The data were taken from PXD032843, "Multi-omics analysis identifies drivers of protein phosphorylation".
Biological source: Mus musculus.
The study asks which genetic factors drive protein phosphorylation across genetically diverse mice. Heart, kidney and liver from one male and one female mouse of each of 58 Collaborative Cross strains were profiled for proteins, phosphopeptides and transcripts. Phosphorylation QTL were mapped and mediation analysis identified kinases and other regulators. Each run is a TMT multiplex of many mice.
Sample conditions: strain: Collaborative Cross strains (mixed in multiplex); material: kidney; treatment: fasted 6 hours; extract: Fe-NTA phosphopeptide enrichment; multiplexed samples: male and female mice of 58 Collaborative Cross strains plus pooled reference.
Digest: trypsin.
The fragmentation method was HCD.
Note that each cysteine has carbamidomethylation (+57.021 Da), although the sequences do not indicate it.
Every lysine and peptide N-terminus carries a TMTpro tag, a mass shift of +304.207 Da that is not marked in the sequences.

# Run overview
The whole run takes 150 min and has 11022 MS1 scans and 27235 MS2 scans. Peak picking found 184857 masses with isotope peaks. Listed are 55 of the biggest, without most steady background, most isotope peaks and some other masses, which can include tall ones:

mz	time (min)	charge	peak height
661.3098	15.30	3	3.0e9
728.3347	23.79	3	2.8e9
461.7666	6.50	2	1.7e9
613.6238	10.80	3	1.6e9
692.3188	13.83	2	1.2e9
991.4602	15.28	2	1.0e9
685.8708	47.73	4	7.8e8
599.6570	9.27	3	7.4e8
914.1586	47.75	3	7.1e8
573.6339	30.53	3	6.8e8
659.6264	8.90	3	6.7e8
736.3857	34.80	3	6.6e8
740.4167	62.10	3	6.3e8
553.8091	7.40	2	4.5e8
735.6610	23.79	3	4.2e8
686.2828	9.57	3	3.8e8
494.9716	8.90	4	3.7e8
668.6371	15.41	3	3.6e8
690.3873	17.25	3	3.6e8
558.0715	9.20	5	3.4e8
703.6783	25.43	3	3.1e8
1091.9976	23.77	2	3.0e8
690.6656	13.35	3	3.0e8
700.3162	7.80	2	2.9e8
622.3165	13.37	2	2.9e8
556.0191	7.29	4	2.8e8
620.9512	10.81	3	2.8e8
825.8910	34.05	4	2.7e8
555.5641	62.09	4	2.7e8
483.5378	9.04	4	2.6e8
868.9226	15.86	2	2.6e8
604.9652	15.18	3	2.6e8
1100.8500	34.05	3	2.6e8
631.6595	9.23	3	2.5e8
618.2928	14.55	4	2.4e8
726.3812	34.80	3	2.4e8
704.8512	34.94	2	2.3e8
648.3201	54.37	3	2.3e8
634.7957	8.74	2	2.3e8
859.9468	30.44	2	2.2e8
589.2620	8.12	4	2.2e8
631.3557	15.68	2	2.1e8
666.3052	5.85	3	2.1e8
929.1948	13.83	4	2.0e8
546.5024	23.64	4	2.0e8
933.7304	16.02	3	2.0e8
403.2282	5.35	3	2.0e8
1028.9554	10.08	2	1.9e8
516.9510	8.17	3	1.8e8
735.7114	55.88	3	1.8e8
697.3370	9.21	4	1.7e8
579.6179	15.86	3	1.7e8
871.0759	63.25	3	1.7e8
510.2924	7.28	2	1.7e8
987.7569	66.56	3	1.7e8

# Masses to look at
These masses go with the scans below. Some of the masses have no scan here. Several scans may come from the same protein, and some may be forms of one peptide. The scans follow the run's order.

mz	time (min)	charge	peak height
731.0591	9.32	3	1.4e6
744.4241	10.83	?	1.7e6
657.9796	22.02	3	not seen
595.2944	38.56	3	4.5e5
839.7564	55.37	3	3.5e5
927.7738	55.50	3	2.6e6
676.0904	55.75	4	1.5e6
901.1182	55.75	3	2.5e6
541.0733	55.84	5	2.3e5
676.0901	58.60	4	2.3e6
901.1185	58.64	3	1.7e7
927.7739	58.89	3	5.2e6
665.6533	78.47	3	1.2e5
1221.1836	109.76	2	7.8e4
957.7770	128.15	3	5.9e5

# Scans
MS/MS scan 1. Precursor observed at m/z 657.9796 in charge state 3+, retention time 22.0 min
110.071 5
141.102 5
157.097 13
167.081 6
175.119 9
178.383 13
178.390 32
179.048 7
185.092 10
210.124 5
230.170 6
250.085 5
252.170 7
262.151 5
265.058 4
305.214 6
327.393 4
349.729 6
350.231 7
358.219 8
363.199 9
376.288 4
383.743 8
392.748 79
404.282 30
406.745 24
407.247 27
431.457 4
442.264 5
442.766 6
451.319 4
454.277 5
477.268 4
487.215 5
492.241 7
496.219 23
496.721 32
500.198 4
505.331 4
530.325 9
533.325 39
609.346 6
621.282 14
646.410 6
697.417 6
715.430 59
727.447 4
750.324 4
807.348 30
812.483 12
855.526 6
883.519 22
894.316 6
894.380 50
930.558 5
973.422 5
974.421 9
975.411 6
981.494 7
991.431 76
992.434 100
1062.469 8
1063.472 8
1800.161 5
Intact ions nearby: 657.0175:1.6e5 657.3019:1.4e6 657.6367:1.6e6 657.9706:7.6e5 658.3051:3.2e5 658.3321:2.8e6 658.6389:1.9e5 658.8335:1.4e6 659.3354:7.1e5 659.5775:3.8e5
Annotation: y1 +R (175.119) | y2 +S (262.151) | y3 +T (363.199) | y4 +E (492.241) | y5 +E (621.282) | y6 +E (750.324) | y7 +G (807.348) | y8 +S (894.380) | y9 +P (991.431) | y9++ (496.219) | y10 +A (1062.469) | b1 +V (404.282) | b2 +E (533.325) | b3 +L (646.410) | b6 +S[+79.9663]PA (981.494) | y9-H2O (973.422) | y9-H2O++ (487.215) | b4-H3PO4 (715.430) | b5-H3PO4 (812.483) | b6-H3PO4 (883.519) | a1 (376.288) | a2 (505.331) | int(PS-CO) (157.097) | int(PS-H2O) (167.081) | int(PS) (185.092) | int(S[+79.9663]P) (265.058) | int(PSGEE) (500.198) | whole tag (305.214) | y10 isotope (1063.472)
Peptide: VELS[+79.9663]PAPSGEEETSR
Confidence: 99%

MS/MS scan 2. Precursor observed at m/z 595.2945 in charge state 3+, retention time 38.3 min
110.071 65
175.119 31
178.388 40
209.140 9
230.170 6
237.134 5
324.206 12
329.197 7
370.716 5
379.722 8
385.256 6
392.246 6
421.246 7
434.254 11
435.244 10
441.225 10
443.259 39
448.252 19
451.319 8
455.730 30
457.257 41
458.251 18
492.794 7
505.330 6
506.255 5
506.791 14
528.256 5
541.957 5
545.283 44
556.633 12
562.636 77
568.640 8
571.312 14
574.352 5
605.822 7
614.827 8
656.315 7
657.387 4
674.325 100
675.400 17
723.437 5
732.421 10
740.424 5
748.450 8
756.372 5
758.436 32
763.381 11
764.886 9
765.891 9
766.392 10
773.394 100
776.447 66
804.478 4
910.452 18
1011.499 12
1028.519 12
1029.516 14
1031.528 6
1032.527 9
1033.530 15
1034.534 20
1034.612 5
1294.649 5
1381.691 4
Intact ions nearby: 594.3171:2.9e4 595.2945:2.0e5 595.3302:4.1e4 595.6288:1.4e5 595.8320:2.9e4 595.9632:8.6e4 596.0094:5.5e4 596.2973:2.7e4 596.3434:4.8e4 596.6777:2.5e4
Annotation: y1 +R (175.119) | y3 +PW (458.251) | y4 +S (545.283) | y5 +E (674.325) | y7 +HV (910.452) | y7++ (455.730) | b1 +S (392.246) | b2 +L (505.330) | y3-NH3 (441.225) | y4-NH3 (528.256) | y5-H2O (656.315) | y6-NH3 (756.372) | y11-H3PO4 (1294.649) | b3-H3PO4 (574.352) | b4-H3PO4 (675.400) | b5-H3PO4 (776.447) | b6-H3PO4++ (457.257) | b7-H3PO4++ (506.791) | b8-H3PO4++ (571.312) | b9-H3PO4++ (614.827) | precursor-H3PO4+++ (562.636) | int(HV-CO) (209.140) | int(HV) (237.134) | immonium H (110.071)
Peptide: SLS[+79.9663]TTHVESPWR
Confidence: 90%
Next best: SLST[+79.9663]THVESPWR (confidence 10%)
Too few site-determining ions to place the modification firmly.

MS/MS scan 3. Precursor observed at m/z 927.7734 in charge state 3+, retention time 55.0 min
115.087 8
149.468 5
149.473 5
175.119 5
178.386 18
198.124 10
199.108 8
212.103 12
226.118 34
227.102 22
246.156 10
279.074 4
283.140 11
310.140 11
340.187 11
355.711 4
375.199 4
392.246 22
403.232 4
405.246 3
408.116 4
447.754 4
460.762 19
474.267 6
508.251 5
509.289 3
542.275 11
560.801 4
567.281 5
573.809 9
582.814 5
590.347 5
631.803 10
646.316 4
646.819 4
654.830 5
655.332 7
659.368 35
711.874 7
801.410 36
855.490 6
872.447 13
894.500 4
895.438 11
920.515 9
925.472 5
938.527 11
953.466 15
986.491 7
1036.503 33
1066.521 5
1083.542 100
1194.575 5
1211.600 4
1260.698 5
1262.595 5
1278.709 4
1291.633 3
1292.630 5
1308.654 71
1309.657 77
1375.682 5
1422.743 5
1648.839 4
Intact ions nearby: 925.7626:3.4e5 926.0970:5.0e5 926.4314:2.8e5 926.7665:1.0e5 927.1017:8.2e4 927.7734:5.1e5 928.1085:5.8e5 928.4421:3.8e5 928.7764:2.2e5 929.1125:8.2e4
Annotation: y1 +R (175.119) | y2 +A (246.156) | y3 +E (375.199) | y4 +V (474.267) | y7 +PTE (801.410) | y8 +A (872.447) | y9 +N (986.491) | y10 +P (1083.542) | y10++ (542.275) | y11 +Q (1211.600) | y12 +P (1308.654) | y12++ (654.830) | b1 +S (392.246) | b3 +PT (590.347) | b6 +S[+79.9663]PV (953.466) | y10-NH3 (1066.521) | y11-NH3 (1194.575) | y12-NH3 (1291.633) | y12-NH3++ (646.316) | b4-H3PO4 (659.368) | b6-H3PO4 (855.490) | b7-H3PO4 (1036.503) | b9-H3PO4 (1262.595) | b10-H3PO4 (1375.682) | a6 (925.472) | int(PQ-CO) (198.124) | int(PT) (199.108) | int(PN) (212.103) | int(PQ) (226.118) | int(PE) (227.102) | int(T[+79.9663]P) (279.074) | int(PNA) (283.140) | int(PEL) (340.187) | int(T[+79.9663]PE) (408.116) | int(PQPNA) (508.251) | y12-NH3++ isotope (646.819) | y12++ isotope (655.332) | y12-NH3 isotope (1292.630) | y12 isotope (1309.657)
Peptide: SPTS[+79.9663]PVT[+79.9663]PELPQPNAPTEVEAR
Confidence: 98%

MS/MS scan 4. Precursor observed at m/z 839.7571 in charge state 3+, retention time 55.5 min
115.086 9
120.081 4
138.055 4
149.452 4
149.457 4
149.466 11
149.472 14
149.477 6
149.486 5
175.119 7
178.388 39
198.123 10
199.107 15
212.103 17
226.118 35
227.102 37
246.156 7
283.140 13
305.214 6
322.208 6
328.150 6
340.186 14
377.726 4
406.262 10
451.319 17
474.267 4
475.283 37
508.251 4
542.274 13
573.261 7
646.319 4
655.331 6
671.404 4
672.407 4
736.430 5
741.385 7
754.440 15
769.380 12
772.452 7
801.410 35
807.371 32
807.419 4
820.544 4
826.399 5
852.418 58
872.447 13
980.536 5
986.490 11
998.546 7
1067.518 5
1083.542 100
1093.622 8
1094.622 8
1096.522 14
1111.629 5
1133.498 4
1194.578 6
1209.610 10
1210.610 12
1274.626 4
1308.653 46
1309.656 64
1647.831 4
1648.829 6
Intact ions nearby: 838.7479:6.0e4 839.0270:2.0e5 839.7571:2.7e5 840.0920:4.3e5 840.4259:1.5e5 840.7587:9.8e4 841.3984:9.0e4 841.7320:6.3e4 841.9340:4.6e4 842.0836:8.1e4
Compared with scan 3, this peptide measures about 264.05 Da lighter. Recurring here: that scan's y2, y4, y7, y8, y9, y10, y10++ and y12.
Annotation: y1 +R (175.119) | y2 +A (246.156) | y4 +VE (474.267) | y7 +PTE (801.410) | y8 +A (872.447) | y9 +N (986.490) | y10 +P (1083.542) | y10++ (542.274) | y12 +PQ (1308.653) | y15 +PEL (1647.831) | b1 +T (406.262) | b2 +S[+79.9663] (573.261) | b4 +PV (769.380) | b7 +TPE (1096.522) | b8 +L (1209.610) | y11-NH3 (1194.578) | y12-NH3++ (646.319) | b2-H3PO4 (475.283) | b4-H3PO4 (671.404) | b5-H3PO4 (772.452) | b5-H2O (852.418) | b7-H3PO4 (998.546) | b8-H3PO4 (1111.629) | a4 (741.385) | int(PQ-CO) (198.123) | int(TP) (199.107) | int(PN) (212.103) | int(PQ) (226.118) | int(PE) (227.102) | int(PNA) (283.140) | int(TPE) (328.150) | int(PEL) (340.186) | int(PQPNA) (508.251) | whole tag (305.214) | b8 isotope (1210.610) | y12 isotope (1309.656) | y15 isotope (1648.829)
Peptide: TS[+79.9663]PVTPELPQPNAPTEVEAR
Confidence: 99%

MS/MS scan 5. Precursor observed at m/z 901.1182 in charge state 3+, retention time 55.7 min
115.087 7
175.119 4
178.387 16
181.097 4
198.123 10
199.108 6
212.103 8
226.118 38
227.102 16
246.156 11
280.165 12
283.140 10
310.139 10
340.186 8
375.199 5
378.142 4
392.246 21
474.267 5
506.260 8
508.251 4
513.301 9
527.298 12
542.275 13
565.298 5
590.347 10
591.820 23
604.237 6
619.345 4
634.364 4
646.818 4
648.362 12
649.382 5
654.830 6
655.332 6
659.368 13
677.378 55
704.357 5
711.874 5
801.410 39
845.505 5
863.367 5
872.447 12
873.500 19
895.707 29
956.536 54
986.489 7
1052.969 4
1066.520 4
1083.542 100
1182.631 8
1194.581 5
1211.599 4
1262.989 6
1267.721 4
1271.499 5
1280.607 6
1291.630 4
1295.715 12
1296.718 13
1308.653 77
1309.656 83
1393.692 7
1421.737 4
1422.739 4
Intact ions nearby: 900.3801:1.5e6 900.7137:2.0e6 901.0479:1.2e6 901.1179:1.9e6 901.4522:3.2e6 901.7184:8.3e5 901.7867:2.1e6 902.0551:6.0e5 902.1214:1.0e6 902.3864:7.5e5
Relative to scan 3, this peptide measures about 79.97 Da lighter. Recurring here: that scan's y7, y8, y9, y10, y10++, y11, y12 and y12++. Moved by the same mass: that scan's b6 to 873.500.
Annotation: y1 +R (175.119) | y2 +A (246.156) | y3 +E (375.199) | y4 +V (474.267) | y6 +TE (704.357) | y7 +P (801.410) | y8 +A (872.447) | y9 +N (986.489) | y10 +P (1083.542) | y10++ (542.275) | y11 +Q (1211.599) | y12 +P (1308.653) | y12++ (654.830) | y13 +L (1421.737) | b1 +S (392.246) | b3 +PT (590.347) | b4 +S (677.378) | b6 +PV (873.500) | b9 +T[+79.9663]PE (1280.607) | b10 +L (1393.692) | y10-NH3 (1066.520) | y11-NH3 (1194.581) | y12-NH3 (1291.630) | b4-H2O (659.368) | b7-H3PO4 (956.536) | b9-H3PO4 (1182.631) | b10-H3PO4 (1295.715) | a4 (649.382) | a6 (845.505) | int(PT-H2O) (181.097) | int(PQ-CO) (198.123) | int(PT) (199.108) | int(PN) (212.103) | int(PQ) (226.118) | int(PE) (227.102) | int(PNA) (283.140) | int(PEL) (340.186) | int(PVT[+79.9663]) (378.142) | int(PQPNA) (508.251) | int(PELPQ) (565.298) | int(PVT[+79.9663]PE) (604.237) | y12++ isotope (655.332) | b10-H3PO4 isotope (1296.718) | y12 isotope (1309.656) | y13 isotope (1422.739)
Peptide: SPTSPVT[+79.9663]PELPQPNAPTEVEAR
Confidence: 99%

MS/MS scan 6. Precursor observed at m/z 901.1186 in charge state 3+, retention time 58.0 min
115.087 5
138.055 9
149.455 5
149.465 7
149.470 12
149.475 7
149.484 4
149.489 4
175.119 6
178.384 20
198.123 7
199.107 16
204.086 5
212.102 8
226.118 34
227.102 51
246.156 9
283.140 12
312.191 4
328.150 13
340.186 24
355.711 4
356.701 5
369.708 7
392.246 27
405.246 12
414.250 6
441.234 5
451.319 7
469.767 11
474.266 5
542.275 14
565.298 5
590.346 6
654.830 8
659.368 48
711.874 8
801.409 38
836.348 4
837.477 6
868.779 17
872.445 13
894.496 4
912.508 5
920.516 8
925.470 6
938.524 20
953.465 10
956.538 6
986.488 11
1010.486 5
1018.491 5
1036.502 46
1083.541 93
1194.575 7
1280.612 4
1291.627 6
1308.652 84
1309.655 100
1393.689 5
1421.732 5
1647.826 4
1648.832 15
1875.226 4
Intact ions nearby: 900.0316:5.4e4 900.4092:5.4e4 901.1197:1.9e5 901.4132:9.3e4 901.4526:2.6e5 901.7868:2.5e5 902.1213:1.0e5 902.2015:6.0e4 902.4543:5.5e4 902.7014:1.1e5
The same precursor as scan 5, but 2 min later. A modification may sit on another residue here, which would move the fragments between the two sites. The peaks in common include that scan's y7, y8, y9, y10, y10++, y12, y12++ and y13.
Annotation: y1 +R (175.119) | y2 +A (246.156) | y4 +VE (474.266) | y7 +PTE (801.409) | y8 +A (872.445) | y9 +N (986.488) | y10 +P (1083.541) | y10++ (542.275) | y12 +PQ (1308.652) | y12++ (654.830) | y13 +L (1421.732) | y15 +PE (1647.826) | b1 +S (392.246) | b3 +PT (590.346) | b6 +S[+79.9663]PV (953.465) | b9 +TPE (1280.612) | b10 +L (1393.689) | y11-NH3 (1194.575) | y12-NH3 (1291.627) | b4-H3PO4 (659.368) | b7-H3PO4 (956.538) | b7-H2O (1036.502) | a6 (925.470) | int(PQ-CO) (198.123) | int(PT) (199.107) | int(PN) (212.102) | int(PQ) (226.118) | int(PE) (227.102) | int(PNA) (283.140) | int(TPE) (328.150) | int(PEL) (340.186) | int(TPEL) (441.234) | int(PELPQ) (565.298) | y12 isotope (1309.655)
Peptide: SPTS[+79.9663]PVTPELPQPNAPTEVEAR
Confidence: 98%

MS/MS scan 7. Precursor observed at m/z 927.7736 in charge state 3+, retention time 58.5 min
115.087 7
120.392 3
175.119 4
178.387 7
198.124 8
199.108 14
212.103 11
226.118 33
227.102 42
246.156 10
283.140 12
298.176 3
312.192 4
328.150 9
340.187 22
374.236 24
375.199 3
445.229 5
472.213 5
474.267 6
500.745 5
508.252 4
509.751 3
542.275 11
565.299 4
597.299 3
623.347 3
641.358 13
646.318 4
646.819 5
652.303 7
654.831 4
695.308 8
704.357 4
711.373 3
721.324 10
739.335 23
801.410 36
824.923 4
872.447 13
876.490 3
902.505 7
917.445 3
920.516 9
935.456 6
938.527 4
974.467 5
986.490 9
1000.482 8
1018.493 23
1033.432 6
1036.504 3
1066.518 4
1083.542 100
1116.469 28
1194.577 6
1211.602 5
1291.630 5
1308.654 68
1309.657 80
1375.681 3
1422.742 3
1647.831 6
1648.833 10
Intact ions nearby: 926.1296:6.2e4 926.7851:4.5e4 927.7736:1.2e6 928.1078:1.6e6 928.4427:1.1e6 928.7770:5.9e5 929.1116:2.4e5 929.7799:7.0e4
The same precursor as scan 3, but 3 min later. A modification may sit on another residue here, which would move the fragments between the two sites. Shared peaks include that scan's y7, y8, y9, y10, y10++, y11, y12 and y12++.
Annotation: y1 +R (175.119) | y2 +A (246.156) | y3 +E (375.199) | y4 +V (474.267) | y6 +TE (704.357) | y7 +P (801.410) | y8 +A (872.447) | y9 +N (986.490) | y10 +P (1083.542) | y10++ (542.275) | y11 +Q (1211.602) | y12 +P (1308.654) | y12++ (654.831) | y13++ +L (711.373) | y15 +PE (1647.831) | b1 +S[+79.9663] (472.213) | b6 (1033.432) | y10-NH3 (1066.518) | y11-NH3 (1194.577) | y11-H2O++ (597.299) | y12-NH3 (1291.630) | y12-NH3++ (646.318) | b3-H2O (652.303) | b4-H3PO4 (739.335) | b6-H3PO4 (935.456) | b7-H3PO4 (1036.504) | b7-H2O (1116.469) | b10-H3PO4 (1375.681) | int(PQ-CO) (198.124) | int(PT) (199.108) | int(PN) (212.103) | int(PQ) (226.118) | int(PE) (227.102) | int(PNA) (283.140) | int(PVT) (298.176) | int(TPE) (328.150) | int(PEL) (340.187) | int(PQPNA) (508.252) | int(PELPQ) (565.299) | y12-NH3++ isotope (646.819) | y12 isotope (1309.657) | y15 isotope (1648.833)
Peptide: S[+79.9663]PTS[+79.9663]PVTPELPQPNAPTEVEAR
Confidence: 70%
Next best: S[+79.9663]PT[+79.9663]SPVTPELPQPNAPTEVEAR (confidence 25%)
Too few site-determining ions to place the modification firmly.

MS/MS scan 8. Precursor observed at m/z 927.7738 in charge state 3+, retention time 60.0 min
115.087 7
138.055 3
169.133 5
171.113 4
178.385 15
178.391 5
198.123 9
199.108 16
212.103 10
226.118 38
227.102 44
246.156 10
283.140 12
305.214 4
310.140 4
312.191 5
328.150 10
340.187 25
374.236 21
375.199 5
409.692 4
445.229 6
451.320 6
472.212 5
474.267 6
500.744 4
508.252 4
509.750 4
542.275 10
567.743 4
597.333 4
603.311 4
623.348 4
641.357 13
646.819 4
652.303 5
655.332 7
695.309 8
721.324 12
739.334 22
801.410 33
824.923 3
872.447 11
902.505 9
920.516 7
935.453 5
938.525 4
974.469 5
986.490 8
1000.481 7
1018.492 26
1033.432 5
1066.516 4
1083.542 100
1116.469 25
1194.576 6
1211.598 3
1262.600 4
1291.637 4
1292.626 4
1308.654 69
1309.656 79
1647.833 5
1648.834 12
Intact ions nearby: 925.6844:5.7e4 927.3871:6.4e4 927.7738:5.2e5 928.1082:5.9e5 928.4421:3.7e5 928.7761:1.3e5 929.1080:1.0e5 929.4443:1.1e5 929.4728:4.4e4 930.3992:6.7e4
The same precursor as scan 3, but 5 min later. A modification may sit on another residue here, which would move the fragments between the two sites. Recurring here: scan 3's y4, y7, y8, y9, y10, y10++, y11 and y12.
Annotation: y2 +AR (246.156) | y3 +E (375.199) | y4 +V (474.267) | y5 +E (603.311) | y7 +PT (801.410) | y8 +A (872.447) | y9 +N (986.490) | y10 +P (1083.542) | y10++ (542.275) | y11 +Q (1211.598) | y12 +P (1308.654) | y15 +PEL (1647.833) | b1 +S[+79.9663] (472.212) | b6 (1033.432) | y10-NH3 (1066.516) | y11-NH3 (1194.576) | y12-NH3 (1291.637) | b3-H2O (652.303) | b4-H3PO4 (739.334) | b6-H3PO4 (935.453) | b7-H2O (1116.469) | b9-H3PO4 (1262.600) | int(PT-CO) (171.113) | int(PQ-CO) (198.123) | int(PT) (199.108) | int(PN) (212.103) | int(PQ) (226.118) | int(PE) (227.102) | int(PNA) (283.140) | int(TPE-H2O) (310.140) | int(TPE) (328.150) | int(PEL) (340.187) | int(PQPNA) (508.252) | whole tag (305.214) | y12-NH3 isotope (1292.626) | y12 isotope (1309.656)
Peptide: S[+79.9663]PTS[+79.9663]PVTPELPQPNAPTEVEAR
Confidence: 70%
Next best: S[+79.9663]PT[+79.9663]SPVTPELPQPNAPTEVEAR (confidence 25%)
Too few site-determining ions to place the modification firmly.

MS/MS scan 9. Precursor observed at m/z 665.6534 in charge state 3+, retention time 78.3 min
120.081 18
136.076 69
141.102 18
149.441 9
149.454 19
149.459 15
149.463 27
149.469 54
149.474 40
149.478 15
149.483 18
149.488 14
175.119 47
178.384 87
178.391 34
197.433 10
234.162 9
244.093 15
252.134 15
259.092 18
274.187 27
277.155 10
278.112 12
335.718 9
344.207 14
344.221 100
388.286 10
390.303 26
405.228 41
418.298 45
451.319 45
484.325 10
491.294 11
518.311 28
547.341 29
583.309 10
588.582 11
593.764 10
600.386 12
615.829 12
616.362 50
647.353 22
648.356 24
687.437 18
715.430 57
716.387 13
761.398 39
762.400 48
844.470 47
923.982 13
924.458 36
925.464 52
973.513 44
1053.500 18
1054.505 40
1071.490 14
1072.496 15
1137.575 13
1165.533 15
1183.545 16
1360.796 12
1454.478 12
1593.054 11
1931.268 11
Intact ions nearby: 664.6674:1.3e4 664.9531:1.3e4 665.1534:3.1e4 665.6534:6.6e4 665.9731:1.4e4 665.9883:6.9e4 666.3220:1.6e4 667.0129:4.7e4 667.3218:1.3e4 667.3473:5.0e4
Annotation: y1 +R (175.119) | y2 +V (274.187) | y3 +M (405.228) | y4 +L (518.311) | y5 +E (647.353) | y6 +N (761.398) | y7 +Y (924.458) | y8 +E (1053.500) | b1 +L (418.298) | b2 +E (547.341) | b6 (1071.490) | b3-H3PO4 (616.362) | b4-H3PO4 (715.430) | b5-H3PO4 (844.470) | b6-H3PO4 (973.513) | a1 (390.303) | immonium Y (136.076) | b6 isotope (1072.496)
Peptide: LES[+79.9663]VEEYNELMVR
Confidence: 99%

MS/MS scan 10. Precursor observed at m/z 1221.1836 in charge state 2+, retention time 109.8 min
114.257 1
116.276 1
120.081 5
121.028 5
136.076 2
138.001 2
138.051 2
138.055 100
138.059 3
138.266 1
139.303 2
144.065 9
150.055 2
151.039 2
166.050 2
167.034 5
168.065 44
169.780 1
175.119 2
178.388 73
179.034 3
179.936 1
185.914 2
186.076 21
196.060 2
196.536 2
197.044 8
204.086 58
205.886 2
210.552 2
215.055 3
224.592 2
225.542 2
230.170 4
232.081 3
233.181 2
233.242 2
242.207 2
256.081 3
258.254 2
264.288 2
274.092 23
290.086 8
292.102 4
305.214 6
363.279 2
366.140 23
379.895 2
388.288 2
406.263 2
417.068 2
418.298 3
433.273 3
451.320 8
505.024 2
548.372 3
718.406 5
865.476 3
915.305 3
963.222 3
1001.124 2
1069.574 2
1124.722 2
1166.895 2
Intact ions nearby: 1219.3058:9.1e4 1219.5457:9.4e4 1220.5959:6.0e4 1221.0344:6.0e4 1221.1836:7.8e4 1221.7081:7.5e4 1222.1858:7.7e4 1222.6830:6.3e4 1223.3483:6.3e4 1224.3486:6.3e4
Annotation: no ion series assigned
Peptide: unidentified

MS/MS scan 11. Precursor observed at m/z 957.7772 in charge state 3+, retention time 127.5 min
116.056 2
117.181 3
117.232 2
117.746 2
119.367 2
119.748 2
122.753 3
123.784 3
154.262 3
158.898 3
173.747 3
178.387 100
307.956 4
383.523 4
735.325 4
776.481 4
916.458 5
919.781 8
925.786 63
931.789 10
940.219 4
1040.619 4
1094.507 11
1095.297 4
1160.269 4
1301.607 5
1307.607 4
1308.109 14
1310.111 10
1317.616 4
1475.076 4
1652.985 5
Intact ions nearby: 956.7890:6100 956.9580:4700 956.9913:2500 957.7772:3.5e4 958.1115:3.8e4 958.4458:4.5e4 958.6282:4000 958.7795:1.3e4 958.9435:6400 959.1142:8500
Annotation: no ion series assigned
Peptide: unassigned

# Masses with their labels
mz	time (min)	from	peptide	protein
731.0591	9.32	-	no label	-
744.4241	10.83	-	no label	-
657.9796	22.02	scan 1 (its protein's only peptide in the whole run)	VELS[+79.9663]PAPSGEEETSR	Tnk2 (rests on one peptide)
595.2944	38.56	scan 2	SLS[+79.9663]TTHVESPWR (site uncertain)	Pdzd2
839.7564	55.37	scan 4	TS[+79.9663]PVTPELPQPNAPTEVEAR	Nccrp1
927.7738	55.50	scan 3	SPTS[+79.9663]PVT[+79.9663]PELPQPNAPTEVEAR	Nccrp1
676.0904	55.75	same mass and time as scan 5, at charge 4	SPTSPVT[+79.9663]PELPQPNAPTEVEAR	Nccrp1
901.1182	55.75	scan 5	SPTSPVT[+79.9663]PELPQPNAPTEVEAR	Nccrp1
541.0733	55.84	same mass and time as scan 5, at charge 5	SPTSPVT[+79.9663]PELPQPNAPTEVEAR	Nccrp1
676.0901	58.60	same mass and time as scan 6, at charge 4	SPTS[+79.9663]PVTPELPQPNAPTEVEAR	Nccrp1
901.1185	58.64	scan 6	SPTS[+79.9663]PVTPELPQPNAPTEVEAR	Nccrp1
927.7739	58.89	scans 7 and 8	S[+79.9663]PTS[+79.9663]PVTPELPQPNAPTEVEAR (site uncertain)	Nccrp1
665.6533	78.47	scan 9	LES[+79.9663]VEEYNELMVR	Pdzd2
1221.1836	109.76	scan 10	no label	-
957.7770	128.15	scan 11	no label	-

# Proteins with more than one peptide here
- Scans 2 and 9: 2 peptides of PDZ domain-containing protein 2 (Pdzd2, E9Q1M1). These scans cover residues 514-526 and 568-579 of its 2796 residues.
- Scans 3, 4, 5, 6, 7 and 8: 2 peptides of F-box only protein 50 (Nccrp1, G3X9C2). These scans cover residues 40-61 of its 266 residues.